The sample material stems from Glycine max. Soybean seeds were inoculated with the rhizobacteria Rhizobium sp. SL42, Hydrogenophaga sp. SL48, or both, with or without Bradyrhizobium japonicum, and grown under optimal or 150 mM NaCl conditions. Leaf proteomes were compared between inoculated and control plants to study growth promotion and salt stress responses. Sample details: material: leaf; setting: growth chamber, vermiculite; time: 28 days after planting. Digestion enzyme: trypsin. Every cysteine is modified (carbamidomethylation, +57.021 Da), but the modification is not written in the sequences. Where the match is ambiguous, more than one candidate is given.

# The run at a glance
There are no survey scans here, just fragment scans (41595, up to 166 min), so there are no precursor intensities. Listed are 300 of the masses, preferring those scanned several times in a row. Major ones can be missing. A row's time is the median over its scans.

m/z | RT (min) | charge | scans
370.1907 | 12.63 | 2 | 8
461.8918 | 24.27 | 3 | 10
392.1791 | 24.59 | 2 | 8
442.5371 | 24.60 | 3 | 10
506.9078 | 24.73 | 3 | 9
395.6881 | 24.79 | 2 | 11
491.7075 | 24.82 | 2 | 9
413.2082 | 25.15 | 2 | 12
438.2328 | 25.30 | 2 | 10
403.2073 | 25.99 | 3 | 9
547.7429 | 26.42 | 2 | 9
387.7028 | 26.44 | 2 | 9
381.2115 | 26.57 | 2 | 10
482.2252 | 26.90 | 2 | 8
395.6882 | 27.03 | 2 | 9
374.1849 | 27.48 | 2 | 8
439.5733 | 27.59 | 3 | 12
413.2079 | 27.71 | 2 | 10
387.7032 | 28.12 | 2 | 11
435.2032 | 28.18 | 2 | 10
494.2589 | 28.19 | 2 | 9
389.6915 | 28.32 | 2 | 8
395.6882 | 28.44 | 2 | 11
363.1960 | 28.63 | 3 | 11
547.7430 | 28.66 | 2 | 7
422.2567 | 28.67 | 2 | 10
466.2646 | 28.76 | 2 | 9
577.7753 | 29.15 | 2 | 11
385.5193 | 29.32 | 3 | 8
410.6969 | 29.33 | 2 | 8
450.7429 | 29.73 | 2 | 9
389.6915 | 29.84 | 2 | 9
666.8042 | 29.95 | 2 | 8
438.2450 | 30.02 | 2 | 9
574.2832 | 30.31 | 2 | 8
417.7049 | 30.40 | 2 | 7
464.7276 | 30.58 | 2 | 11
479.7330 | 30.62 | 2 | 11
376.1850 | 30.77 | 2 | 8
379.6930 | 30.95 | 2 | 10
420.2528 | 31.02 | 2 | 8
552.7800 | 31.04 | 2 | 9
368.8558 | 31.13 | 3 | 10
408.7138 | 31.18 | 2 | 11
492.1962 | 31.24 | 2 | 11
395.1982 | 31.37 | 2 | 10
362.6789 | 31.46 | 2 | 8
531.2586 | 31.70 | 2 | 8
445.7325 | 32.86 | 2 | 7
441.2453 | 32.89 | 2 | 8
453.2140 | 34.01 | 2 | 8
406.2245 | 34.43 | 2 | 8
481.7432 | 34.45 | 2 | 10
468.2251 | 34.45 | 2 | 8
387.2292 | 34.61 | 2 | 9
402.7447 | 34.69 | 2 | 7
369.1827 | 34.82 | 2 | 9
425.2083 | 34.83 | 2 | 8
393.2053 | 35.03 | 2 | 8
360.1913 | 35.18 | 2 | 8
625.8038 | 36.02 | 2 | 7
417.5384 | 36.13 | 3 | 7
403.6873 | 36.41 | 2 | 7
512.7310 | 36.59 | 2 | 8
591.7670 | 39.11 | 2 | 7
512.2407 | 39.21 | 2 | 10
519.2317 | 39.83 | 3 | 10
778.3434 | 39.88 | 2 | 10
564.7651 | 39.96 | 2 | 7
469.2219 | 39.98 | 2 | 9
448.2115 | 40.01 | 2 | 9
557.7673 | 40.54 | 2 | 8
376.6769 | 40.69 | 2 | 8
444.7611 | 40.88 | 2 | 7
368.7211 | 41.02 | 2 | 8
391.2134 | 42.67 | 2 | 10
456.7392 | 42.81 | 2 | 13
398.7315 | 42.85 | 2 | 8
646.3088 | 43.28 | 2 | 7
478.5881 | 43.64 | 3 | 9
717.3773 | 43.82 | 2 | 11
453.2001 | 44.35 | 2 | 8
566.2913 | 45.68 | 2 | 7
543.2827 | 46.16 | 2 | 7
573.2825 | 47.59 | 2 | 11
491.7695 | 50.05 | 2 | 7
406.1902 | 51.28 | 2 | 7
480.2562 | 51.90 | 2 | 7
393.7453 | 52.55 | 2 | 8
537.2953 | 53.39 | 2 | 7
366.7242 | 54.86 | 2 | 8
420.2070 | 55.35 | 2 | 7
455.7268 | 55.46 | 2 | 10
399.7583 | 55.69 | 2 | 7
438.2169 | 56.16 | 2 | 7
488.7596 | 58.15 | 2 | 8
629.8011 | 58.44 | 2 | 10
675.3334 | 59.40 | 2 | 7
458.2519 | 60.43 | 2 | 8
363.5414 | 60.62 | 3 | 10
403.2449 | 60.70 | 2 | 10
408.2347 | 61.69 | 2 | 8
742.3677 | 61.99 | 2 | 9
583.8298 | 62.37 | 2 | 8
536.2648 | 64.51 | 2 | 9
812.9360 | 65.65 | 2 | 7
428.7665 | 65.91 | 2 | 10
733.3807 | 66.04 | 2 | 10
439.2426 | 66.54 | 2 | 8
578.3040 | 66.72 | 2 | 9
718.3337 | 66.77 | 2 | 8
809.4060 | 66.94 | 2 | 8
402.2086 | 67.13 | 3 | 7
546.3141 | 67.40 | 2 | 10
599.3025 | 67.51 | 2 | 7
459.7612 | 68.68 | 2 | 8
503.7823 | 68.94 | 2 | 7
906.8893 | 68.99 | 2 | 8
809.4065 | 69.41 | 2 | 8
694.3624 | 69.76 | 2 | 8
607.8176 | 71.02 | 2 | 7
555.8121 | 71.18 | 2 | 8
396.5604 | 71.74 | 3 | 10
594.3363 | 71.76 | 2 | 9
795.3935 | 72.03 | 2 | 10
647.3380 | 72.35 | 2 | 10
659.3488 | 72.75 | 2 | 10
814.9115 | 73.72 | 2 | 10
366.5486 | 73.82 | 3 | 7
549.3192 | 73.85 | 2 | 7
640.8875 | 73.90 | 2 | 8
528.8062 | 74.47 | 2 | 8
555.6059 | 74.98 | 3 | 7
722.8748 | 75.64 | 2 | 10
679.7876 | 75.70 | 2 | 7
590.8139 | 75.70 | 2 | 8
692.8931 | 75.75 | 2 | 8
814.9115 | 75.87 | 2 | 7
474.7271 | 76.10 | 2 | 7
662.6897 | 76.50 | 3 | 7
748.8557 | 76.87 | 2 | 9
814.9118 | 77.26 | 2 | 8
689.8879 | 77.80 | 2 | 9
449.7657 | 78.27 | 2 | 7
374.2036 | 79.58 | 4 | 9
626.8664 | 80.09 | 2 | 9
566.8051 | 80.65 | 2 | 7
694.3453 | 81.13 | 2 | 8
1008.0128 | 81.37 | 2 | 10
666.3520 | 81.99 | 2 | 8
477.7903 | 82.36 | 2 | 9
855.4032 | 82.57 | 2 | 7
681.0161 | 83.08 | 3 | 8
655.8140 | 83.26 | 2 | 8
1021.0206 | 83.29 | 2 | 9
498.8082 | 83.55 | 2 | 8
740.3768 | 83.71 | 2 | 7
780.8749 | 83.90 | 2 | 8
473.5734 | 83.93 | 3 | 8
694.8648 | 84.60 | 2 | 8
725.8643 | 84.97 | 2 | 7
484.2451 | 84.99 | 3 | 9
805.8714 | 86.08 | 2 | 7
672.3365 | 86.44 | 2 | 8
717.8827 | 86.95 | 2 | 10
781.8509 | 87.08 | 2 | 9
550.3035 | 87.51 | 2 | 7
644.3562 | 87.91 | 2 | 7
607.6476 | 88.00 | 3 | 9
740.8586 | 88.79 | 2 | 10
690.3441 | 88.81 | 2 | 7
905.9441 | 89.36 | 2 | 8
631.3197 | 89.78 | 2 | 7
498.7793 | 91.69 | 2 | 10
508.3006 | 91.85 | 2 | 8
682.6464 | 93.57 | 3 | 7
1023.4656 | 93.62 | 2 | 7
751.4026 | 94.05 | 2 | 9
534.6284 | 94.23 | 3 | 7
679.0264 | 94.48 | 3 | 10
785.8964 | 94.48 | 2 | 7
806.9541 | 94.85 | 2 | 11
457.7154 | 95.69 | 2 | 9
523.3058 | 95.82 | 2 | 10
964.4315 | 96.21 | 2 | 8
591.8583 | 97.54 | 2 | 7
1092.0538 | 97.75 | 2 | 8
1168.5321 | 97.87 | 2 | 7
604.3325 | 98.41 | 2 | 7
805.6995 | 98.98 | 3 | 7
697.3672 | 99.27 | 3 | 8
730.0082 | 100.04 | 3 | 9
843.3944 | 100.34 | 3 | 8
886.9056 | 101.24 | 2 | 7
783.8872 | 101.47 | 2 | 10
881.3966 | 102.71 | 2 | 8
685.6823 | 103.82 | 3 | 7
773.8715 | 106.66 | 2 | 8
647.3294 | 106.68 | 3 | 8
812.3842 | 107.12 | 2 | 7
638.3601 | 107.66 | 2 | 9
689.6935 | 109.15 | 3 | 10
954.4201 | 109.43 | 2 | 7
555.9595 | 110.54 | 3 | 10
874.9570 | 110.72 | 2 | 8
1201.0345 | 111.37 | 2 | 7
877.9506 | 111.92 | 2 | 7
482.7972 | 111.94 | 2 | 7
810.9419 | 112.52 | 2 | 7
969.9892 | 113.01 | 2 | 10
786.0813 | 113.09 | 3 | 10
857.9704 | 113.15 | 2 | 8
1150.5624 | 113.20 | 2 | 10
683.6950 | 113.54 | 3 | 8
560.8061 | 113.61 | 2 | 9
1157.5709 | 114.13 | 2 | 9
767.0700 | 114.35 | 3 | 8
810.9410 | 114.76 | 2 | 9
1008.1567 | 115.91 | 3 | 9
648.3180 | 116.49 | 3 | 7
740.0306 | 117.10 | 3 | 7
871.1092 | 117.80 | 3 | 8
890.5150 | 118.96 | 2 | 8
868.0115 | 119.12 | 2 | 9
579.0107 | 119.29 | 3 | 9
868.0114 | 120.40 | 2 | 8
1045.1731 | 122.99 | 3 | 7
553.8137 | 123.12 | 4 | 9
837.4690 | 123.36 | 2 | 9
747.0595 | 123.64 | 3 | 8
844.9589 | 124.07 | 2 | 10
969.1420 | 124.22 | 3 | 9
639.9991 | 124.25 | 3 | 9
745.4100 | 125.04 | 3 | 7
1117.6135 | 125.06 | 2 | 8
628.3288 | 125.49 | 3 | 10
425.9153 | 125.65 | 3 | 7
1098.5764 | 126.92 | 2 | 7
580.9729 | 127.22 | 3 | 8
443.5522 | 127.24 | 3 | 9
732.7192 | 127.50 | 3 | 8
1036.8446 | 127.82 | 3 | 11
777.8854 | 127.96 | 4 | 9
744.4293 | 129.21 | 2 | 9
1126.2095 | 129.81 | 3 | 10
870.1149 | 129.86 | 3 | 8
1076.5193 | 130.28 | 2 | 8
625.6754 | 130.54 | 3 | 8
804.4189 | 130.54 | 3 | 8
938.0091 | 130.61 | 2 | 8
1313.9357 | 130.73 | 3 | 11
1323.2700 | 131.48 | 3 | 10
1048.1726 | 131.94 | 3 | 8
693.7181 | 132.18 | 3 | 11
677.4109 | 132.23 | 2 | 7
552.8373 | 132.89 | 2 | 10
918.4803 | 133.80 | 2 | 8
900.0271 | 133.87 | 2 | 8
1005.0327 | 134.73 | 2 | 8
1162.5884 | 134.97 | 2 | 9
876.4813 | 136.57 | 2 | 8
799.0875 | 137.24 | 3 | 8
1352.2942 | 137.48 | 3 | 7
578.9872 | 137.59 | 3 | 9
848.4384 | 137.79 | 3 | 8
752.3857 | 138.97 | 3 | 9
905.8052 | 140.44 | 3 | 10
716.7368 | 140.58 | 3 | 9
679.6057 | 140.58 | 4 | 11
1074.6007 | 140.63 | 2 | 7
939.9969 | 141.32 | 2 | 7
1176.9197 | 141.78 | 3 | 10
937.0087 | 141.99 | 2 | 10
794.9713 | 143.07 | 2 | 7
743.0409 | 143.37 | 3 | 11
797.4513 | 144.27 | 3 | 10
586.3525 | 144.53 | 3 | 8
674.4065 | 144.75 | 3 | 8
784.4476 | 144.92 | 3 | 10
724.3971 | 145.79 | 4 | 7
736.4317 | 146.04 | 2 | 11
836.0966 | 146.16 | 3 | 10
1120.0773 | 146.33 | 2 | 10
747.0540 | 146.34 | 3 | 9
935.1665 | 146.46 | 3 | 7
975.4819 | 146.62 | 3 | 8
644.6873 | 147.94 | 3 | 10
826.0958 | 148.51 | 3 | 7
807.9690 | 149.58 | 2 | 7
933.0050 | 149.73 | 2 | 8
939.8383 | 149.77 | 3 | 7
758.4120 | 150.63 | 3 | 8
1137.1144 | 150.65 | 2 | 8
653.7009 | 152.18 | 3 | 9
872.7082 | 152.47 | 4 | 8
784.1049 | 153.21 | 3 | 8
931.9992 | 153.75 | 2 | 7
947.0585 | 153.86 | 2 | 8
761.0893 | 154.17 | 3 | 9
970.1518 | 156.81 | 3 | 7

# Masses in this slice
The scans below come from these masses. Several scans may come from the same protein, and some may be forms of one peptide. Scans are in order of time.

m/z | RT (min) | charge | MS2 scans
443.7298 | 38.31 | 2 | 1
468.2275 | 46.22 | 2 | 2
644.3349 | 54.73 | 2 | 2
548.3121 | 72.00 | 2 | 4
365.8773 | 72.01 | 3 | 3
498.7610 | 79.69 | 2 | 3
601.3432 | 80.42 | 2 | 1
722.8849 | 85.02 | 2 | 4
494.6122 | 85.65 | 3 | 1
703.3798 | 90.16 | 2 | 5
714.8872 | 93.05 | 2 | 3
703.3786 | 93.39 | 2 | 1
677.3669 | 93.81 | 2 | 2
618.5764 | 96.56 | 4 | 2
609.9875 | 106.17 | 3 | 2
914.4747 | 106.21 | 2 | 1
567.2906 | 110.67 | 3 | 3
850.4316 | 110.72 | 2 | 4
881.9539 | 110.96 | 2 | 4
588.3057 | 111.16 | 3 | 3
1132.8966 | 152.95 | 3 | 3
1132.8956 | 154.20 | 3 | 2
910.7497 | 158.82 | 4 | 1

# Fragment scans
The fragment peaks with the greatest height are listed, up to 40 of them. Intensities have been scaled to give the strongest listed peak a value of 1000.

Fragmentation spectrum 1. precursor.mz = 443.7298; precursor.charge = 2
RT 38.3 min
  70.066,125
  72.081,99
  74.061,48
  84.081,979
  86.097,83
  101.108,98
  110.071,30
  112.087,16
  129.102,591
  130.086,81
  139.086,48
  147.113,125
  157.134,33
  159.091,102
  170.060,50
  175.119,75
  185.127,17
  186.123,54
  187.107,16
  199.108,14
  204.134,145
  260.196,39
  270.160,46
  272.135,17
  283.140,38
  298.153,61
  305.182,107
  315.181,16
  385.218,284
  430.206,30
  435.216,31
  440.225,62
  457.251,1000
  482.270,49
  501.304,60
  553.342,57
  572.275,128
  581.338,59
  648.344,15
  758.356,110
Labelled peaks: 175.119 [y1], 457.251 [y4], 572.275 [y5], 758.356 [y6], 315.181 [b2], 430.206 [b3], 272.135 [y2-NH3], 440.225 [y4-NH3], 298.153 [b2-NH3], 101.108 [a1], 435.216 [p-NH3 2+], 283.140 [int(PAN)], 70.066 [P immonium], 84.081 [K-NH3 immonium], 112.087 [R-NH3 immonium], 159.091 [W immonium]
Sequence: KWDPANR [0.98]
Apparently also in the isolation window: RLDPVTGK (2+), giving 147.113 [y1], 204.134 [y2], 305.182 [y3], 385.218 [b3], 482.270 [b4], 501.304 [y5], 581.338 [b5]

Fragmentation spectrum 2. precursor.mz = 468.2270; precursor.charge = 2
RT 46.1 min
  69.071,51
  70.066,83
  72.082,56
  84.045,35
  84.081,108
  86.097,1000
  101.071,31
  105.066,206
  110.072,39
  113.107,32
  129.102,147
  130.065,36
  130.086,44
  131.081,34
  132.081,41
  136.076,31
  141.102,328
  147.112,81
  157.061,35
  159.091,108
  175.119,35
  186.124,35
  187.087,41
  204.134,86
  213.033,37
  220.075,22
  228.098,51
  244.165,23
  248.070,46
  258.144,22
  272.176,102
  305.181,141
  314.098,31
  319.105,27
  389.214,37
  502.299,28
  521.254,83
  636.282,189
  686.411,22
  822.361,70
Labelled peaks: 147.112 [y1], 204.134 [y2], 305.181 [y3], 521.254 [y5], 636.282 [y6], 822.361 [y7], 129.102 [y1-H2O], 130.086 [y1-NH3], 186.124 [y2-H2O], 272.176 [a2], 84.045 [E-H2O immonium], 84.081 [K-NH3 immonium], 86.097 [L/I immonium], 159.091 [W immonium]
Sequence: IWDSETGK [0.99]

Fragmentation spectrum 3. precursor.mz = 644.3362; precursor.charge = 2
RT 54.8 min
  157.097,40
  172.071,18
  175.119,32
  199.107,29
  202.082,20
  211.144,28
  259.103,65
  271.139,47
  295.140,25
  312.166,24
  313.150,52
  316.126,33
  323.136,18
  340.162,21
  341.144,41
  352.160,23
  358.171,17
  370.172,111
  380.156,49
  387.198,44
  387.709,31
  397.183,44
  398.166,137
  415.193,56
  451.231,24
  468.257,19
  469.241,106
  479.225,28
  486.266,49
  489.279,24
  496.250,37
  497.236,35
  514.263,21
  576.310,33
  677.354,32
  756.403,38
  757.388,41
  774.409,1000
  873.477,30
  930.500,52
Labelled peaks: 175.119 [y1], 489.279 [y5], 576.310 [y6], 677.354 [y7], 774.409 [y8], 387.709 [y8 2+], 873.477 [y9], 930.500 [y10], 157.097 [b2], 358.171 [b4], 415.193 [b5], 514.263 [b6], 756.403 [y8-H2O], 757.388 [y8-NH3], 340.162 [b4-H2O], 341.144 [b4-NH3], 397.183 [b5-H2O], 398.166 [b5-NH3], 496.250 [b6-H2O], 497.236 [b6-NH3], 387.198 [a5], 486.266 [a6], 172.071 [int(NG)], 199.107 [int(PT)], 202.082 [int(SN)], 259.103 [int(GSN)], 271.139 [int(NGV)], 316.126 [int(GSNG)]
Sequence: VGSNGVPTSGSLGR [0.99]

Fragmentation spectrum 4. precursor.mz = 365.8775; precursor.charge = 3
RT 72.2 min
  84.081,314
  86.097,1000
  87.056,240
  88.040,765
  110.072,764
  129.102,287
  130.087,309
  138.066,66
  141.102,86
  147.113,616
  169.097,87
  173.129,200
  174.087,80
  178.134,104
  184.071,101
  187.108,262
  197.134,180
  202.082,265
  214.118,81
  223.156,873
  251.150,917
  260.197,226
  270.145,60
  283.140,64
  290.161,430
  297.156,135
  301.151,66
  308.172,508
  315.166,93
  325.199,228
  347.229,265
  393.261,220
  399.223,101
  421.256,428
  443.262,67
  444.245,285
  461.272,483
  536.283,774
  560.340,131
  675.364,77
Labelled peaks: 147.113 [y1], 260.197 [y2], 347.229 [y3], 461.272 [y4], 560.340 [y5], 675.364 [y6], 251.150 [b2], 308.172 [b3], 421.256 [b4], 536.283 [b5], 129.102 [y1-H2O], 130.087 [y1-NH3], 443.262 [y4-H2O], 444.245 [y4-NH3], 290.161 [b3-H2O], 223.156 [a2], 393.261 [a4], 174.087 [int(NS-CO)], 184.071 [int(NS-H2O)], 202.082 [int(NS)], 214.118 [int(VN)], 283.140 [int(VNS-H2O)], 297.156 [int(NSI-H2O)], 301.151 [int(VNS)], 315.166 [int(NSI)], 399.223 [int(IGID)], 84.081 [K-NH3 immonium], 86.097 [L/I immonium], 87.056 [N immonium], 88.040 [D immonium], 110.072 [H immonium]
Sequence: HIGIDVNSIK [0.99]

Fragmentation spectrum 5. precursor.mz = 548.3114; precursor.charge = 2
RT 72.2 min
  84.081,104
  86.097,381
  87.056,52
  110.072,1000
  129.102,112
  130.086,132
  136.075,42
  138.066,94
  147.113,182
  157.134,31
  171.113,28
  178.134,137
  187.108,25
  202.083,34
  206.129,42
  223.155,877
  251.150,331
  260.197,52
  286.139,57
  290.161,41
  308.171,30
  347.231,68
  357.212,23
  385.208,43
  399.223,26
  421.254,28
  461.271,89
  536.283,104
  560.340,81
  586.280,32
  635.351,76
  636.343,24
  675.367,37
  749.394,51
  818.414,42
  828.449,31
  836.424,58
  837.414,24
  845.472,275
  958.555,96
Same neutral mass as scan 4, in a different charge state and at about the same time. The peaks in common include scan 4's b4, b5, y1, y2, y3, y4, y5 and y6.
Labelled peaks: 147.113 [y1], 260.197 [y2], 347.231 [y3], 461.271 [y4], 560.340 [y5], 675.367 [y6], 845.472 [y8], 958.555 [y9], 251.150 [b2], 308.171 [b3], 421.254 [b4], 536.283 [b5], 635.351 [b6], 749.394 [b7], 836.424 [b8], 129.102 [y1-H2O], 130.086 [y1-NH3], 828.449 [y8-NH3], 290.161 [b3-H2O], 818.414 [b8-H2O], 223.155 [a2], 171.113 [int(IG)], 202.083 [int(NS)], 286.139 [int(GID)], 385.208 [int(GIDV)], 399.223 [int(IGID)], 84.081 [K-NH3 immonium], 86.097 [L/I immonium], 87.056 [N immonium], 110.072 [H immonium]
Sequence: HIGIDVNSIK [0.99]

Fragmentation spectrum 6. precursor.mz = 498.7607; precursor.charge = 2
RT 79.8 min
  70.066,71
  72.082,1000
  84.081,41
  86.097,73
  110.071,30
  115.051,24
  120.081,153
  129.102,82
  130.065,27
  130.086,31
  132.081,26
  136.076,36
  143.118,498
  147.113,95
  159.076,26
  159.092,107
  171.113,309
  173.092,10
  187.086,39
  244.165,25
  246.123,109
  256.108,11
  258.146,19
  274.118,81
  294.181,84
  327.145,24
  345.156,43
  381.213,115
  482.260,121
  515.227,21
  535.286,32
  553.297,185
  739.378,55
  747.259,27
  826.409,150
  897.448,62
Labelled peaks: 147.113 [y1], 294.181 [y2], 381.213 [y3], 482.260 [y4], 553.297 [y5], 739.378 [y6], 826.409 [y7], 897.448 [y8], 171.113 [b2], 258.146 [b3], 129.102 [y1-H2O], 130.086 [y1-NH3], 535.286 [y5-H2O], 143.118 [a2], 159.076 [int(AS)], 173.092 [int(AT)], 246.123 [int(SW-CO)], 256.108 [int(SW-H2O)], 274.118 [int(SW)], 327.145 [int(ASW-H2O)], 345.156 [int(ASW)], 72.082 [V immonium], 84.081 [K-NH3 immonium], 120.081 [F immonium], 159.092 [W immonium]
Sequence: VASWATSFK [0.99]

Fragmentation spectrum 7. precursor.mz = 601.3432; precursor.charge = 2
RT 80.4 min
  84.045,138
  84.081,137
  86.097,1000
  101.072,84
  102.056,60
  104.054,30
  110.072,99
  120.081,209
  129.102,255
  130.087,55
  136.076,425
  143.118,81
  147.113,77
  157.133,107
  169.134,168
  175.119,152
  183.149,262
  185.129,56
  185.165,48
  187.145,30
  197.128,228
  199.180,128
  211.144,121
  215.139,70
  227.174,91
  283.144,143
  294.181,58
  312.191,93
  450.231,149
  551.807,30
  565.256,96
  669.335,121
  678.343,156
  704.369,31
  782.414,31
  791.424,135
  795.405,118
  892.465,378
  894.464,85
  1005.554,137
Labelled peaks: 175.119 [y1], 450.231 [y4], 565.256 [y5], 678.343 [y6], 791.424 [y7], 892.465 [y8], 1005.554 [y9], 551.807 [y10 2+], 197.128 [b2], 169.134 [a2], 183.149 [int(PI-CO)], 187.145 [int(IT-CO)], 199.180 [int(II-CO)], 211.144 [int(PI)], 215.139 [int(IT)], 227.174 [int(II)], 294.181 [int(PIT-H2O)], 312.191 [int(PIT)], 86.097 [L/I immonium]
Sequence: VPITIIDTSSR [0.99]

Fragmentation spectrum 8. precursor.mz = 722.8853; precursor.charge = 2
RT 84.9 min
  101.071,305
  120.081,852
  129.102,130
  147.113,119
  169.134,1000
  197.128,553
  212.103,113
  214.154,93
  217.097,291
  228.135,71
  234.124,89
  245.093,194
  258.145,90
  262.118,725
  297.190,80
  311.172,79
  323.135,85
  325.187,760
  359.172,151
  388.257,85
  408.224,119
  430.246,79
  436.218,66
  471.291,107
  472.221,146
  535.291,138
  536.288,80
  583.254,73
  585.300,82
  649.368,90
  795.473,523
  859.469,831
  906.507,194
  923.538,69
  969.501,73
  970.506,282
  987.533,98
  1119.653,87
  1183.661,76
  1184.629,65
Labelled peaks: 147.113 [y1], 388.257 [y3], 535.291 [y4], 859.469 [y7], 430.246 [y7 2+], 987.533 [y8], 1183.661 [y10], 262.118 [b2], 359.172 [b3], 129.102 [y1-H2O], 258.145 [y2-NH3], 471.291 [y4-CH4SO], 795.473 [y7-CH4SO], 923.538 [y8-CH4SO], 970.506 [y8-NH3], 1119.653 [y10-CH4SO], 245.093 [b2-NH3], 234.124 [a2], 169.134 [int(PV-CO)], 197.128 [int(PV)], 212.103 [int(NP)], 228.135 [int(VQ)], 311.172 [int(NPV)], 325.187 [int(PVQ)], 472.221 [int(PNIM(ox))], 536.288 [int(PVQPN)], 649.368 [int(PVQPNI)], 101.071 [Q immonium], 120.081 [F immonium]
Sequence: FNPVQPNIM(ox)LQK [0.99]

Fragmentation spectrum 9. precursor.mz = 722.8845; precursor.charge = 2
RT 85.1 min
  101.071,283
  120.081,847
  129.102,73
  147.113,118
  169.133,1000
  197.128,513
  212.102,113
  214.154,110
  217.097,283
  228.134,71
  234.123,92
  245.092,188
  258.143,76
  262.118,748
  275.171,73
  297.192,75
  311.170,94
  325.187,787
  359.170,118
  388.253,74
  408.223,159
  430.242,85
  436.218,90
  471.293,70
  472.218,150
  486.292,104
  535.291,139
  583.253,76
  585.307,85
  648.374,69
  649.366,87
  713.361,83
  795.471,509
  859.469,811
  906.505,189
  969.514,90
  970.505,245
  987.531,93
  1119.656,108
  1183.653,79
The same precursor as scan 8 and at about the same time. Recurring here: that scan's b3, y1, y3, y4, y7, y7 2+, y8 and y10.
Labelled peaks: 147.113 [y1], 275.171 [y2], 388.253 [y3], 535.291 [y4], 648.374 [y5], 859.469 [y7], 430.242 [y7 2+], 987.531 [y8], 1183.653 [y10], 262.118 [b2], 359.170 [b3], 129.102 [y1-H2O], 258.143 [y2-NH3], 471.293 [y4-CH4SO], 795.471 [y7-CH4SO], 970.505 [y8-NH3], 1119.656 [y10-CH4SO], 245.092 [b2-NH3], 234.123 [a2], 169.133 [int(PV-CO)], 197.128 [int(PV)], 212.102 [int(NP)], 228.134 [int(VQ)], 311.170 [int(NPV)], 325.187 [int(PVQ)], 472.218 [int(PNIM(ox))], 585.307 [int(PNIM(ox)L)], 649.366 [int(PVQPNI)], 713.361 [int(PNIM(ox)LQ)], 101.071 [Q immonium], 120.081 [F immonium]
Sequence: FNPVQPNIM(ox)LQK [0.99]

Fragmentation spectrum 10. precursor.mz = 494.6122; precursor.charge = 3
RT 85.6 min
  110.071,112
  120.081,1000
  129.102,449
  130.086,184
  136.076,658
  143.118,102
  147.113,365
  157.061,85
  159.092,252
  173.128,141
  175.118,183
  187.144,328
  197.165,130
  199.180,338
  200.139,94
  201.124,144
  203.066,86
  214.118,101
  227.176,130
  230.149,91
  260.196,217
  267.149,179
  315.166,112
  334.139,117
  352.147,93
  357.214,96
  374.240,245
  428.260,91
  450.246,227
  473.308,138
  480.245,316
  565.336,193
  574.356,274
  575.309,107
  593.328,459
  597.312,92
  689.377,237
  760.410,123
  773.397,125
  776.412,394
Labelled peaks: 147.113 [y1], 260.196 [y2], 374.240 [y3], 473.308 [y4], 574.356 [y5], 689.377 [y6], 776.412 [y7], 230.149 [b2], 159.092 [b3 2+], 480.245 [b4], 593.328 [b5], 129.102 [y1-H2O], 130.086 [y1-NH3], 357.214 [y3-NH3], 565.336 [a5], 173.128 [int(LS-CO)], 199.180 [int(IL-CO)], 201.124 [int(LS)], 203.066 [int(SD)], 214.118 [int(VN)], 227.176 [int(IL)], 315.166 [int(TVN)], 334.139 [int(TSY-H2O)], 352.147 [int(TSY)], 136.076 [Y immonium]
Sequence: KTSYILSDTVNLK [0.99]

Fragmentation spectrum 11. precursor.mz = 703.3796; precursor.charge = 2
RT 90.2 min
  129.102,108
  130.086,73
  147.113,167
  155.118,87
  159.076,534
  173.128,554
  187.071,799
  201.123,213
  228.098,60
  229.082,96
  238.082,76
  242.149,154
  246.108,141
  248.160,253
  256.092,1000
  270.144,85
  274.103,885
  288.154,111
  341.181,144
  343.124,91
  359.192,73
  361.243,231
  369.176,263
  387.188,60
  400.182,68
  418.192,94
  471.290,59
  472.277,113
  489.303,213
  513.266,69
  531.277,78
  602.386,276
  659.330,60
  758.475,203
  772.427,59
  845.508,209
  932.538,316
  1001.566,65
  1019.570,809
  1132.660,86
Labelled peaks: 147.113 [y1], 248.160 [y2], 361.243 [y3], 489.303 [y4], 602.386 [y5], 758.475 [y7], 845.508 [y8], 932.538 [y9], 1019.570 [y10], 1132.660 [y11], 187.071 [b2], 274.103 [b3], 387.188 [b4], 129.102 [y1-H2O], 130.086 [y1-NH3], 471.290 [y4-H2O], 472.277 [y4-NH3], 1001.566 [y10-H2O], 256.092 [b3-H2O], 369.176 [b4-H2O], 159.076 [a2], 246.108 [a3], 359.192 [a4], 173.128 [int(SI-CO)], 201.123 [int(SI)], 242.149 [int(LQ)], 270.144 [int(SIS-H2O)], 288.154 [int(SIS)]
Sequence: DASISSSGVLQLTK [0.99]

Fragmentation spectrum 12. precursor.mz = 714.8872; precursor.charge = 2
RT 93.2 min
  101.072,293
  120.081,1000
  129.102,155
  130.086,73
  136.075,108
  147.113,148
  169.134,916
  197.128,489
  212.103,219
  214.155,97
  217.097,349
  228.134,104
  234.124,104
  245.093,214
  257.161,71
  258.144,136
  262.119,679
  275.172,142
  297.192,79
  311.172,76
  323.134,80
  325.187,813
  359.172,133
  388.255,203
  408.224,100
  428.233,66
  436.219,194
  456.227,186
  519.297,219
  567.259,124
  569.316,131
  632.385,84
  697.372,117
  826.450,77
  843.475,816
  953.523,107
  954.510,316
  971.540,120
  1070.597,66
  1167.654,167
Relative to scan 9, this peptide measures about 15.99 Da lighter. Shared peaks include that scan's b2, b3, y1, y2 and y3. Moved by the same mass: that scan's y4 to 519.297, y5 to 632.385, y7 to 843.475, y8 to 971.540, y10 to 1167.654.
Labelled peaks: 147.113 [y1], 275.172 [y2], 388.255 [y3], 519.297 [y4], 632.385 [y5], 843.475 [y7], 971.540 [y8], 1070.597 [y9], 1167.654 [y10], 262.119 [b2], 359.172 [b3], 129.102 [y1-H2O], 130.086 [y1-NH3], 257.161 [y2-H2O], 258.144 [y2-NH3], 826.450 [y7-NH3], 954.510 [y8-NH3], 245.093 [b2-NH3], 234.124 [a2], 169.134 [int(PV-CO)], 197.128 [int(PV)], 212.103 [int(NP)], 228.134 [int(VQ)], 311.172 [int(NPV)], 325.187 [int(PVQ)], 456.227 [int(PNIM)], 569.316 [int(PNIML)], 697.372 [int(PNIMLQ)], 101.072 [Q immonium], 120.081 [F immonium]
Sequence: FNPVQPNIMLQK [0.99]

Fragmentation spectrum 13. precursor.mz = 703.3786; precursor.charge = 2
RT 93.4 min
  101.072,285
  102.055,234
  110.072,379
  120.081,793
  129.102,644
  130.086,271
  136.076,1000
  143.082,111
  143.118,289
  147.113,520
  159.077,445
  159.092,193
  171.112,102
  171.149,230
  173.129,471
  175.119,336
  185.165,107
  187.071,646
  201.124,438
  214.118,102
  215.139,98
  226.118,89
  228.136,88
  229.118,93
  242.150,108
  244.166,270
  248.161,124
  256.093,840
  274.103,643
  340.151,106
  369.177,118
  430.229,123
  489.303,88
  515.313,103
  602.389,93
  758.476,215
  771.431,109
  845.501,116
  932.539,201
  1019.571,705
Same precursor as scan 11, but 3 min later. Recurring here: scan 11's y1, y2, y4, y5, y7, y8, y9 and y10.
Labelled peaks: 147.113 [y1], 248.161 [y2], 489.303 [y4], 602.389 [y5], 758.476 [y7], 845.501 [y8], 932.539 [y9], 1019.571 [y10], 187.071 [b2], 274.103 [b3], 129.102 [y1-H2O], 130.086 [y1-NH3], 256.093 [b3-H2O], 369.177 [b4-H2O], 159.077 [a2], 173.129 [int(SI-CO)], 201.124 [int(SI)], 215.139 [int(LT)], 242.150 [int(LQ)], 101.072 [Q immonium]
Sequence: DASISSSGVLQLTK [0.99]

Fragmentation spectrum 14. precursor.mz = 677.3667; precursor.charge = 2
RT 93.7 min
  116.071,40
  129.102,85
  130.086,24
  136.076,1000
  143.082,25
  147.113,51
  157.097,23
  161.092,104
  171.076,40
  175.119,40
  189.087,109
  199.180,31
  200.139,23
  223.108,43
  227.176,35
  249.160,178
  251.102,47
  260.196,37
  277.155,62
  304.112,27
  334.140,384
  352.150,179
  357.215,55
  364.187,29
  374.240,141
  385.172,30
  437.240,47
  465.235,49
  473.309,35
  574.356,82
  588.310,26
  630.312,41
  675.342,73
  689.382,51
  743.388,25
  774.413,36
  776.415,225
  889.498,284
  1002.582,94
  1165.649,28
Compared with scan 10, this peptide measures about 128.10 Da lighter. Shared peaks include that scan's y1, y2, y3, y4, y5, y6 and y7. Moved by the same mass: that scan's b4 to 352.150 (b3 here), b5 to 465.235 (b4 here).
Labelled peaks: 147.113 [y1], 260.196 [y2], 374.240 [y3], 473.309 [y4], 574.356 [y5], 689.382 [y6], 776.415 [y7], 889.498 [y8], 1002.582 [y9], 1165.649 [y10], 189.087 [b2], 352.150 [b3], 465.235 [b4], 129.102 [y1-H2O], 130.086 [y1-NH3], 357.215 [y3-NH3], 171.076 [b2-H2O], 334.140 [b3-H2O], 161.092 [a2], 437.240 [a4], 199.180 [int(IL-CO)], 223.108 [int(SY-CO)], 227.176 [int(IL)], 249.160 [int(YI-CO)], 251.102 [int(SY)], 277.155 [int(YI)], 304.112 [int(SDT)], 364.187 [int(SYI)], 136.076 [Y immonium]
Sequence: TSYILSDTVNLK [0.99]

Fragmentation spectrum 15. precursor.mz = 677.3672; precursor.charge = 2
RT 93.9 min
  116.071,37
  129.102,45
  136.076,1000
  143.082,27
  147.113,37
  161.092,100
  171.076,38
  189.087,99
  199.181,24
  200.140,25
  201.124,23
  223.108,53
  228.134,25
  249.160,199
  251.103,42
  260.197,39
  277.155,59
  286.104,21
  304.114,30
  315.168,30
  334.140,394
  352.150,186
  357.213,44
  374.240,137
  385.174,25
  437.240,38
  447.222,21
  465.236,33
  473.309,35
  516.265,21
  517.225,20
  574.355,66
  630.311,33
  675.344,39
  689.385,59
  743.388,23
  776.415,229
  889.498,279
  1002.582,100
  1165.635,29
The same precursor as scan 14 and at about the same time. Shared peaks include scan 14's y2, y3, y4, y5, y6, y7, y8 and y9.
Labelled peaks: 147.113 [y1], 260.197 [y2], 374.240 [y3], 473.309 [y4], 574.355 [y5], 689.385 [y6], 776.415 [y7], 889.498 [y8], 1002.582 [y9], 189.087 [b2], 352.150 [b3], 465.236 [b4], 129.102 [y1-H2O], 357.213 [y3-NH3], 171.076 [b2-H2O], 334.140 [b3-H2O], 447.222 [b4-H2O], 161.092 [a2], 437.240 [a4], 200.140 [int(NL-CO)], 201.124 [int(LS)], 223.108 [int(SY-CO)], 228.134 [int(NL)], 249.160 [int(YI-CO)], 251.103 [int(SY)], 277.155 [int(YI)], 286.104 [int(SDT-H2O)], 304.114 [int(SDT)], 315.168 [int(TVN)], 136.076 [Y immonium]
Sequence: TSYILSDTVNLK [0.99]

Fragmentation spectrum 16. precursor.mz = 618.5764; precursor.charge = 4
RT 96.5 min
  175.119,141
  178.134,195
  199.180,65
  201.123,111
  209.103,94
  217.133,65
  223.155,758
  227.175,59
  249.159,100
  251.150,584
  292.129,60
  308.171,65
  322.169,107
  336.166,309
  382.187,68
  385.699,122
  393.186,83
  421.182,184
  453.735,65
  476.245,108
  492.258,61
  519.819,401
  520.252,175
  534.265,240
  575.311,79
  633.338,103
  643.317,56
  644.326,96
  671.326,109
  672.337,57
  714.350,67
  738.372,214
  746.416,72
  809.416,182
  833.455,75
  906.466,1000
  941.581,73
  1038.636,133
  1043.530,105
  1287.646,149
Labelled peaks: 175.119 [y1], 476.245 [y4], 575.311 [y5], 738.372 [y6], 809.416 [y7], 906.466 [y8], 453.735 [y8 2+], 1043.530 [y9], 1287.646 [y11], 644.326 [y11 2+], 251.150 [b2], 534.265 [b5], 671.326 [b6], 336.166 [b6 2+], 385.699 [b7 2+], 223.155 [a2], 199.180 [int(II-CO)], 201.123 [int(IS)], 209.103 [int(AH)], 227.175 [int(II)], 308.171 [int(AHV)], 382.187 [int(PFH)], 421.182 [int(PDAH)], 520.252 [int(PDAHV)], 633.338 [int(PDAHVI)]
Sequence: HIPDAHVIISTPFHPAYVTAER [0.99]

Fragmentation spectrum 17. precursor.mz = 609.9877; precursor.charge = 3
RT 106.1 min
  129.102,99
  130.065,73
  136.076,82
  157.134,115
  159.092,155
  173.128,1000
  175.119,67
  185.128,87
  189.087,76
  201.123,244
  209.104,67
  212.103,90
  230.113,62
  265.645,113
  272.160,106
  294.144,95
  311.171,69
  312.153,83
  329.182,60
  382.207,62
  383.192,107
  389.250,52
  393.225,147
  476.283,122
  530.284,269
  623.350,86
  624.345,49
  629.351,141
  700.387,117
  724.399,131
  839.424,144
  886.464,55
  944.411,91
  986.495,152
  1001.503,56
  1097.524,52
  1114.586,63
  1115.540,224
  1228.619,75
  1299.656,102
Labelled peaks: 389.250 [y3], 476.283 [y4], 623.350 [y5], 724.399 [y6], 839.424 [y7], 986.495 [y8], 1115.540 [y9], 1228.619 [y10], 1299.656 [y11], 201.123 [b2], 329.182 [b3], 129.102 [y1-H2O], 1097.524 [y9-H2O], 311.171 [b3-H2O], 312.153 [b3-NH3], 173.128 [a2], 157.134 [int(AI-CO)], 185.128 [int(AI)], 212.103 [int(QT-H2O)], 230.113 [int(QT)], 272.160 [int(TVA)]
Sequence: SLQTVAIEFDTFSNKK [0.99]
Apparently also in the isolation window: SEQAHYLDWAVHAFR (3+), giving 175.119 [y1], 393.225 [y3], 530.284 [y4], 629.351 [y5], 700.387 [y6], 886.464 [y7], 944.411 [b8], 1114.586 [y9]

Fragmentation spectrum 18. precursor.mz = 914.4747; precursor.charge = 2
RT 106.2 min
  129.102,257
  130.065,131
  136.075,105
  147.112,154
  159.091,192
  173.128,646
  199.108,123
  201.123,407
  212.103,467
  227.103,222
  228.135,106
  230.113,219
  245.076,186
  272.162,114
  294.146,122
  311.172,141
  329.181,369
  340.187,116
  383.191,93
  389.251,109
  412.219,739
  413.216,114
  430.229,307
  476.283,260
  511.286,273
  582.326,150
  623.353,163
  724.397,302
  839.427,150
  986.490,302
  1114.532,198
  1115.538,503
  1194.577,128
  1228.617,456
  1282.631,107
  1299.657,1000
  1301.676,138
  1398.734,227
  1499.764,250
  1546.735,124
Same neutral mass as scan 17, in a different charge state and at about the same time. Recurring here: that scan's y4, y5, y6, y7, y8, y9, y10 and y11.
Labelled peaks: 147.112 [y1], 389.251 [y3], 476.283 [y4], 623.353 [y5], 724.397 [y6], 839.427 [y7], 986.490 [y8], 1115.538 [y9], 1228.617 [y10], 1299.657 [y11], 1398.734 [y12], 1499.764 [y13], 201.123 [b2], 329.181 [b3], 430.229 [b4], 129.102 [y1-H2O], 1282.631 [y11-NH3], 311.172 [b3-H2O], 412.219 [b4-H2O], 511.286 [b5-H2O], 582.326 [b6-H2O], 173.128 [a2], 212.103 [int(QT-H2O)], 230.113 [int(QT)], 272.162 [int(TVA)]
Sequence: SLQTVAIEFDTFSNKK [0.99]

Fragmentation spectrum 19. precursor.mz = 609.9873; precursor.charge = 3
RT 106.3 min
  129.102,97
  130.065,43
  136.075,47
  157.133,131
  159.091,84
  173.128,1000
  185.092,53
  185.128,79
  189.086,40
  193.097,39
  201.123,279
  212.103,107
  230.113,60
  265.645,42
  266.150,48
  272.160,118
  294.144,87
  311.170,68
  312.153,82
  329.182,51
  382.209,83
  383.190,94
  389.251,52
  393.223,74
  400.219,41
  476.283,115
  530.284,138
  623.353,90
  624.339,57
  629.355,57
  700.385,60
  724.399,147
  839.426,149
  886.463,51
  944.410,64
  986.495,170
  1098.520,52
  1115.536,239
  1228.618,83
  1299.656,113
Same precursor as scan 17 and at about the same time. Recurring here: that scan's y4, y5, y6, y7, y8, y9, y10 and y11.
Labelled peaks: 389.251 [y3], 476.283 [y4], 623.353 [y5], 724.399 [y6], 839.426 [y7], 986.495 [y8], 1115.536 [y9], 1228.618 [y10], 1299.656 [y11], 201.123 [b2], 329.182 [b3], 129.102 [y1-H2O], 1098.520 [y9-NH3], 311.170 [b3-H2O], 312.153 [b3-NH3], 173.128 [a2], 157.133 [int(AI-CO)], 185.128 [int(AI)], 212.103 [int(QT-H2O)], 230.113 [int(QT)], 272.160 [int(TVA)], 400.219 [int(QTVA)]
Sequence: SLQTVAIEFDTFSNKK [0.99]
Apparently also in the isolation window: SEQAHYLDWAVHAFR (3+), giving 393.223 [y3], 530.284 [y4], 629.355 [y5], 700.385 [y6], 886.463 [y7], 944.410 [b8]

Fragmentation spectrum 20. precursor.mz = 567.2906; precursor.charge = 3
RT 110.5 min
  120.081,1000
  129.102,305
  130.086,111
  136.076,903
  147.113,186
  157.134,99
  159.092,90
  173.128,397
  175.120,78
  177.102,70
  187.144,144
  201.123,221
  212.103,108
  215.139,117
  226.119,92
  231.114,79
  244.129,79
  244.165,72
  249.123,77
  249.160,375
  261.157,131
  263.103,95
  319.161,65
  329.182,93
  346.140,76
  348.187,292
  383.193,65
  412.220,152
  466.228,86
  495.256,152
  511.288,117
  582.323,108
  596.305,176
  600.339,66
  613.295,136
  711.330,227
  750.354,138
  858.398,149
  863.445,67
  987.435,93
Relative to scan 18, the neutral mass is about 128.08 Da lighter. Recurring here: scan 18's b2, b3 and y1. Shifted by that mass: scan 18's y5 to 495.256 (y4 here), y6 to 596.305 (y5 here), y7 to 711.330 (y6 here), y8 to 858.398 (y7 here), y9 to 987.435 (y8 here).
Labelled peaks: 147.113 [y1], 261.157 [y2], 348.187 [y3], 495.256 [y4], 596.305 [y5], 711.330 [y6], 858.398 [y7], 987.435 [y8], 201.123 [b2], 329.182 [b3], 600.339 [b6], 129.102 [y1-H2O], 130.086 [y1-NH3], 244.129 [y2-NH3], 412.220 [b4-H2O], 511.288 [b5-H2O], 582.323 [b6-H2O], 173.128 [a2], 231.114 [int(TF-H2O)], 249.123 [int(TF)], 263.103 [int(FD)], 120.081 [F immonium]
Sequence: SLQTVAIEFDTFSNK [0.99]

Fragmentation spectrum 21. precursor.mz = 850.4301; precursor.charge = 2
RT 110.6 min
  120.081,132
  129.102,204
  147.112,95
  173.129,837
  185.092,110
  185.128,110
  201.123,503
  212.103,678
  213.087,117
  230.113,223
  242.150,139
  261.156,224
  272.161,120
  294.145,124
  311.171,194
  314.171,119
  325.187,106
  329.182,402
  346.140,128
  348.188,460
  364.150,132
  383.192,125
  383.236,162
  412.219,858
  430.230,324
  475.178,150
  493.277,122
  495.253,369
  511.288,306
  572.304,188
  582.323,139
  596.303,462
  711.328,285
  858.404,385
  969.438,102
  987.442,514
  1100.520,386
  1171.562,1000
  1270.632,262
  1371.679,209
Same neutral mass as scan 20, in a different charge state and at about the same time. The peaks in common include that scan's y1, y2, y3, y4, y5, y6, y7 and y8.
Labelled peaks: 147.112 [y1], 261.156 [y2], 348.188 [y3], 495.253 [y4], 596.303 [y5], 711.328 [y6], 858.404 [y7], 987.442 [y8], 1100.520 [y9], 1171.562 [y10], 1270.632 [y11], 1371.679 [y12], 201.123 [b2], 329.182 [b3], 430.230 [b4], 129.102 [y1-H2O], 969.438 [y8-H2O], 311.171 [b3-H2O], 412.219 [b4-H2O], 511.288 [b5-H2O], 582.323 [b6-H2O], 173.129 [a2], 185.128 [int(AI)], 212.103 [int(QT-H2O)], 230.113 [int(QT)], 242.150 [int(LQ)], 272.161 [int(TVA)], 314.171 [int(AIE)], 346.140 [int(FDT-H2O)], 364.150 [int(FDT)], 120.081 [F immonium]
Sequence: SLQTVAIEFDTFSNK [0.99]

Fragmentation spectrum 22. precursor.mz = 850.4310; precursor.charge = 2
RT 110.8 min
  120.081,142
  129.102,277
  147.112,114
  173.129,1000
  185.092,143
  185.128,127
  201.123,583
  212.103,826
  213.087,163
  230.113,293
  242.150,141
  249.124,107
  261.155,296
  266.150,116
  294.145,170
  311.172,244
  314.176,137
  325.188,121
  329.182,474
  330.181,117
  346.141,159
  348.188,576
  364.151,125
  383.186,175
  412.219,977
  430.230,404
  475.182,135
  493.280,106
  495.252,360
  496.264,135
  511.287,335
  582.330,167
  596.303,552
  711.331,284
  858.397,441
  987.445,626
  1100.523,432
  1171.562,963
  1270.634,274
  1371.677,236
Same precursor as scan 21 and at about the same time. The peaks in common include that scan's y5, y6, y7, y8, y9, y10, y11 and y12.
Labelled peaks: 147.112 [y1], 261.155 [y2], 348.188 [y3], 495.252 [y4], 596.303 [y5], 711.331 [y6], 858.397 [y7], 987.445 [y8], 1100.523 [y9], 1171.562 [y10], 1270.634 [y11], 1371.677 [y12], 201.123 [b2], 329.182 [b3], 430.230 [b4], 129.102 [y1-H2O], 330.181 [y3-H2O], 311.172 [b3-H2O], 412.219 [b4-H2O], 511.287 [b5-H2O], 173.129 [a2], 185.128 [int(AI)], 212.103 [int(QT-H2O)], 230.113 [int(QT)], 242.150 [int(LQ)], 249.124 [int(TF)], 346.141 [int(FDT-H2O)], 364.151 [int(FDT)], 120.081 [F immonium]
Sequence: SLQTVAIEFDTFSNK [0.99]

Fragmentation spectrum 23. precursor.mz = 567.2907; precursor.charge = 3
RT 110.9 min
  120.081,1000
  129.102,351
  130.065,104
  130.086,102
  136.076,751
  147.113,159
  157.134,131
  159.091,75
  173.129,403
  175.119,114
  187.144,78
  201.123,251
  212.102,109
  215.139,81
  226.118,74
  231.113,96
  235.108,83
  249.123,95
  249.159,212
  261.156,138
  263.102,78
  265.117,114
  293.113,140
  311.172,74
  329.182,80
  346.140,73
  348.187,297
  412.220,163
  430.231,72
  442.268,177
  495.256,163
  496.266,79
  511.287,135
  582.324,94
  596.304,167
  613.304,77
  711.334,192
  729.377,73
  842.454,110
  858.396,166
Same precursor as scan 20 and at about the same time. Shared peaks include that scan's b3, y1, y2, y3, y4, y5, y6 and y7.
Labelled peaks: 147.113 [y1], 261.156 [y2], 348.187 [y3], 495.256 [y4], 596.304 [y5], 711.334 [y6], 858.396 [y7], 201.123 [b2], 329.182 [b3], 430.231 [b4], 842.454 [b8], 129.102 [y1-H2O], 130.086 [y1-NH3], 311.172 [b3-H2O], 412.220 [b4-H2O], 511.287 [b5-H2O], 582.324 [b6-H2O], 173.129 [a2], 231.113 [int(TF-H2O)], 235.108 [int(FS)], 249.123 [int(TF)], 263.102 [int(FD)], 442.268 [int(LQTV)], 120.081 [F immonium]
Sequence: SLQTVAIEFDTFSNK [0.99]

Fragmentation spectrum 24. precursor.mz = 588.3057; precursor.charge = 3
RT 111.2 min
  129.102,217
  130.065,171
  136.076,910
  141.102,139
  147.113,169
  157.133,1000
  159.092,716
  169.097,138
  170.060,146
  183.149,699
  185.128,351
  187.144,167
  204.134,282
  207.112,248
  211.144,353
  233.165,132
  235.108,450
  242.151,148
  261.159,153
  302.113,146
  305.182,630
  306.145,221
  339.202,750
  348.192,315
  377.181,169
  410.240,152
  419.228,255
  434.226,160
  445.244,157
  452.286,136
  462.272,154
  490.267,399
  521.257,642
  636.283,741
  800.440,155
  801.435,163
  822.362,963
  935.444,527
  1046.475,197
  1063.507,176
Compared with scan 2, this peptide measures about 827.46 Da heavier. The peaks in common include scan 2's y1, y2, y3, y5, y6 and y7.
Labelled peaks: 147.113 [y1], 204.134 [y2], 305.182 [y3], 434.226 [y4], 521.257 [y5], 636.283 [y6], 822.362 [y7], 935.444 [y8], 1063.507 [y9], 185.128 [b2], 348.192 [b3], 419.228 [b4], 490.267 [b5], 129.102 [y1-H2O], 1046.475 [y9-NH3], 157.133 [a2], 462.272 [a5], 141.102 [int(AP-CO)], 169.097 [int(AP)], 183.149 [int(PI-CO)], 207.112 [int(YA-CO)], 211.144 [int(PI)], 235.108 [int(YA)], 242.151 [int(IQ)], 302.113 [int(WD)], 306.145 [int(YAA)], 339.202 [int(PIQ)], 410.240 [int(APIQ)], 452.286 [int(PIQI)], 136.076 [Y immonium], 159.092 [W immonium]
Sequence: ALYAAPIQIWDSETGK [0.99]

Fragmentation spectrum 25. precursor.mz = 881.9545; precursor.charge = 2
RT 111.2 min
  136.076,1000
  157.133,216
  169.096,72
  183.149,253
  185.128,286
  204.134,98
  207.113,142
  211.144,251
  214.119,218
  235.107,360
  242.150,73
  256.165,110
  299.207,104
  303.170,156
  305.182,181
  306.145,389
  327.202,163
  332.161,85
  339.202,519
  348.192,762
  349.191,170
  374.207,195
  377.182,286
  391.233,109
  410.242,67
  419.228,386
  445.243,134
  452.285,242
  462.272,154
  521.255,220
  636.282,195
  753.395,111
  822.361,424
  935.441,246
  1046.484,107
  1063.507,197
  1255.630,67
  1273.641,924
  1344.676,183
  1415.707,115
Same neutral mass as scan 24, at another charge and at about the same time. Shared peaks include that scan's b4, y2, y3, y5, y6, y7, y8 and y9.
Labelled peaks: 204.134 [y2], 305.182 [y3], 521.255 [y5], 636.282 [y6], 822.361 [y7], 935.441 [y8], 1063.507 [y9], 1273.641 [y11], 1344.676 [y12], 1415.707 [y13], 185.128 [b2], 348.192 [b3], 419.228 [b4], 1046.484 [y9-NH3], 1255.630 [y11-H2O], 157.133 [a2], 391.233 [a4], 169.096 [int(AP)], 183.149 [int(PI-CO)], 207.113 [int(YA-CO)], 211.144 [int(PI)], 235.107 [int(YA)], 242.150 [int(IQ)], 306.145 [int(YAA)], 339.202 [int(PIQ)], 410.242 [int(APIQ)], 452.285 [int(PIQI)], 753.395 [int(PIQIWD)], 136.076 [Y immonium]
Sequence: ALYAAPIQIWDSETGK [0.99]

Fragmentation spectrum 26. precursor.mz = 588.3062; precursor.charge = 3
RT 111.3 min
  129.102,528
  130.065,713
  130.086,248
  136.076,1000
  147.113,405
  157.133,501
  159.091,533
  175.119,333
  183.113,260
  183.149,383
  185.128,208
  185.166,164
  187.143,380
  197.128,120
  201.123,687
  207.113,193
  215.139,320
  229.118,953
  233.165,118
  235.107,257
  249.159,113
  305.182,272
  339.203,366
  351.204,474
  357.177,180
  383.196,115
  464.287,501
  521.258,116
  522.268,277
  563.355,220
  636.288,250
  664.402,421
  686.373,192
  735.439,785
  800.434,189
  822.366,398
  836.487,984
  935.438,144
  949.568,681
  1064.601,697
Same precursor as scan 24 and at about the same time. Shared peaks include that scan's b2, y1, y3, y5, y6, y7 and y8.
Labelled peaks: 147.113 [y1], 305.182 [y3], 521.258 [y5], 636.288 [y6], 822.366 [y7], 935.438 [y8], 185.128 [b2], 129.102 [y1-H2O], 130.086 [y1-NH3], 157.133 [a2], 339.203 [int(PIQ)], 136.076 [Y immonium], 159.091 [W immonium]
Sequence: ALYAAPIQIWDSETGK [0.90]

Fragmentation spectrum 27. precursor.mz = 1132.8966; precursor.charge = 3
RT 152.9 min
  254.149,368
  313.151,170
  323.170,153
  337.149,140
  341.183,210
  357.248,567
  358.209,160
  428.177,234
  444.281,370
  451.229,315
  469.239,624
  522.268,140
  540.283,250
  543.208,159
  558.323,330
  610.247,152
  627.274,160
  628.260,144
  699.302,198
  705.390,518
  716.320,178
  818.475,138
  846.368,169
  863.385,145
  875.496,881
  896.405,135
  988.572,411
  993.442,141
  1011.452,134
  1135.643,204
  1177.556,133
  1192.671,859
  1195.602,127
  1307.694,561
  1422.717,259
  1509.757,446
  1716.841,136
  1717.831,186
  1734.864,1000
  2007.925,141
Labelled peaks: 357.248 [y3], 444.281 [y4], 558.323 [y5], 705.390 [y6], 818.475 [y7], 875.496 [y8], 988.572 [y9], 1135.643 [y10], 1192.671 [y11], 1307.694 [y12], 1422.717 [y13], 1509.757 [y14], 1734.864 [y16], 716.320 [b8], 863.385 [b9], 1716.841 [y16-H2O], 1717.831 [y16-NH3], 627.274 [b7-H2O], 628.260 [b7-NH3], 846.368 [b9-NH3], 1177.556 [b12-NH3], 254.149 [int(PVG)], 313.151 [int(SQP)], 341.183 [int(PVGS)], 428.177 [int(PQSD)], 469.239 [int(PVGSQ)]
Sequence: SNSADGLAFFLAPVGSQPQSDDGFLGLFNSPLK [0.90]

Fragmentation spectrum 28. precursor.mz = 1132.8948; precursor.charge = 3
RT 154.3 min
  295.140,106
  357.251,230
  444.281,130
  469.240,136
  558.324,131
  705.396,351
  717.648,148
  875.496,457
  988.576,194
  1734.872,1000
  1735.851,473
The same precursor as scan 27. Shared peaks include scan 27's y3, y4, y5, y6, y8, y9 and y16.
Labelled peaks: 357.251 [y3], 444.281 [y4], 558.324 [y5], 705.396 [y6], 875.496 [y8], 988.576 [y9], 1734.872 [y16], 469.240 [int(PVGSQ)]
Sequence: SNSADGLAFFLAPVGSQPQSDDGFLGLFNSPLK [0.60]

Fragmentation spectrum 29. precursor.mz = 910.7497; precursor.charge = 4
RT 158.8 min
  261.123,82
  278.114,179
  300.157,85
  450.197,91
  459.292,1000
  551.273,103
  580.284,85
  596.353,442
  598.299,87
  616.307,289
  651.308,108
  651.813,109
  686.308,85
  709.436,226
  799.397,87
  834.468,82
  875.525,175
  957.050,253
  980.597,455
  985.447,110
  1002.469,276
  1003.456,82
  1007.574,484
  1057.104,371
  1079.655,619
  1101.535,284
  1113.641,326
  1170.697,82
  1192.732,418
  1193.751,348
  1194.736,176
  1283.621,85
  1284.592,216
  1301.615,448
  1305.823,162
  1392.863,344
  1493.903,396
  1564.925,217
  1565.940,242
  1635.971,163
Labelled peaks: 459.292 [y4], 596.353 [y5], 709.436 [y6], 980.597 [y9], 1079.655 [y10], 1192.732 [y11], 1305.823 [y12], 1392.863 [y13], 1493.903 [y14], 1564.925 [y15], 1635.971 [y16], 875.525 [y17 2+], 957.050 [y18 2+], 1007.574 [y19 2+], 1057.104 [y20 2+], 1113.641 [y21 2+], 616.307 [b6], 1002.469 [b10], 1101.535 [b11], 1301.615 [b13], 598.299 [b6-H2O], 985.447 [b10-NH3], 1283.621 [b13-H2O], 1284.592 [b13-NH3], 278.114 [int(YN)], 300.157 [int(VAE)], 450.197 [int(TYNA)], 1565.940 [y15 isotope]
Sequence: TASWGLSNGQVAEILVTYNAATSLLVASLIHPSKK [0.99]

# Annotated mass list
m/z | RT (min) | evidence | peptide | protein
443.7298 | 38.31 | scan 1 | KWDPANR | Legume lectin domain-containing protein (I1JFJ9)
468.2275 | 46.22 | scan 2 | IWDSETGK | Legume lectin domain-containing protein (I1JFJ9)
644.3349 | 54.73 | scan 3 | VGSNGVPTSGSLGR | Legume lectin domain-containing protein (I1JFJ9)
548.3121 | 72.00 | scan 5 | HIGIDVNSIK | Legume lectin domain-containing protein (I1JFJ9)
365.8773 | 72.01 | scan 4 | HIGIDVNSIK | Legume lectin domain-containing protein (I1JFJ9)
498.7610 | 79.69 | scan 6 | VASWATSFK | Legume lectin domain-containing protein (I1JFJ9)
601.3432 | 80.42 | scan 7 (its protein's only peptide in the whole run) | VPITIIDTSSR | Mitochondrial Rho GTPase (I1LBC8) (rests on one peptide)
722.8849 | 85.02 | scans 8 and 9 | FNPVQPNIM(ox)LQK | Legume lectin domain-containing protein (I1JFJ9)
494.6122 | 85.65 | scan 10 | KTSYILSDTVNLK | Legume lectin domain-containing protein (I1JFJ9)
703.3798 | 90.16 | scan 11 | DASISSSGVLQLTK | Legume lectin domain-containing protein (I1JFJ9)
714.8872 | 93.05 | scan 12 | FNPVQPNIMLQK | Legume lectin domain-containing protein (I1JFJ9)
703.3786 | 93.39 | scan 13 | DASISSSGVLQLTK | Legume lectin domain-containing protein (I1JFJ9)
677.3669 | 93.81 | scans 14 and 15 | TSYILSDTVNLK | Legume lectin domain-containing protein (I1JFJ9)
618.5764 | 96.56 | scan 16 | HIPDAHVIISTPFHPAYVTAER | Formate dehydrogenase, mitochondrial (I1N5S0)
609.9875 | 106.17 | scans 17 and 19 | SLQTVAIEFDTFSNKK | Legume lectin domain-containing protein (I1JFJ9)
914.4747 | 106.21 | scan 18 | SLQTVAIEFDTFSNKK | Legume lectin domain-containing protein (I1JFJ9)
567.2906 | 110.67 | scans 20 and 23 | SLQTVAIEFDTFSNK | Legume lectin domain-containing protein (I1JFJ9)
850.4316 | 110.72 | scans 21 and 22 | SLQTVAIEFDTFSNK | Legume lectin domain-containing protein (I1JFJ9)
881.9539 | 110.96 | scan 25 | ALYAAPIQIWDSETGK | Legume lectin domain-containing protein (I1JFJ9)
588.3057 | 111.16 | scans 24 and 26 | ALYAAPIQIWDSETGK | Legume lectin domain-containing protein (I1JFJ9)
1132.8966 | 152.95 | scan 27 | SNSADGLAFFLAPVGSQPQSDDGFLGLFNSPLK | Legume lectin domain-containing protein (I1JFJ9)
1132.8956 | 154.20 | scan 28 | SNSADGLAFFLAPVGSQPQSDDGFLGLFNSPLK (uncertain) | Legume lectin domain-containing protein (I1JFJ9), if the peptide is right
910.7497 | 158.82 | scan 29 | TASWGLSNGQVAEILVTYNAATSLLVASLIHPSKK | Legume lectin domain-containing protein (I1JFJ9)

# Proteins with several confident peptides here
- Scans 1, 2, 3, 4, 5, 6, 8, 9, 10, 11, 12, 13, 14, 15, 17, 18, 19, 20, 21, 22, 23, 24, 25, 26, 27 and 29: 14 peptides of Legume lectin domain-containing protein (GLYMA_02G156800, I1JFJ9). These scans cover residues 52-116, 125-157, 160-191 and 195-241 of its 297 residues. Scan 28 may belong here too.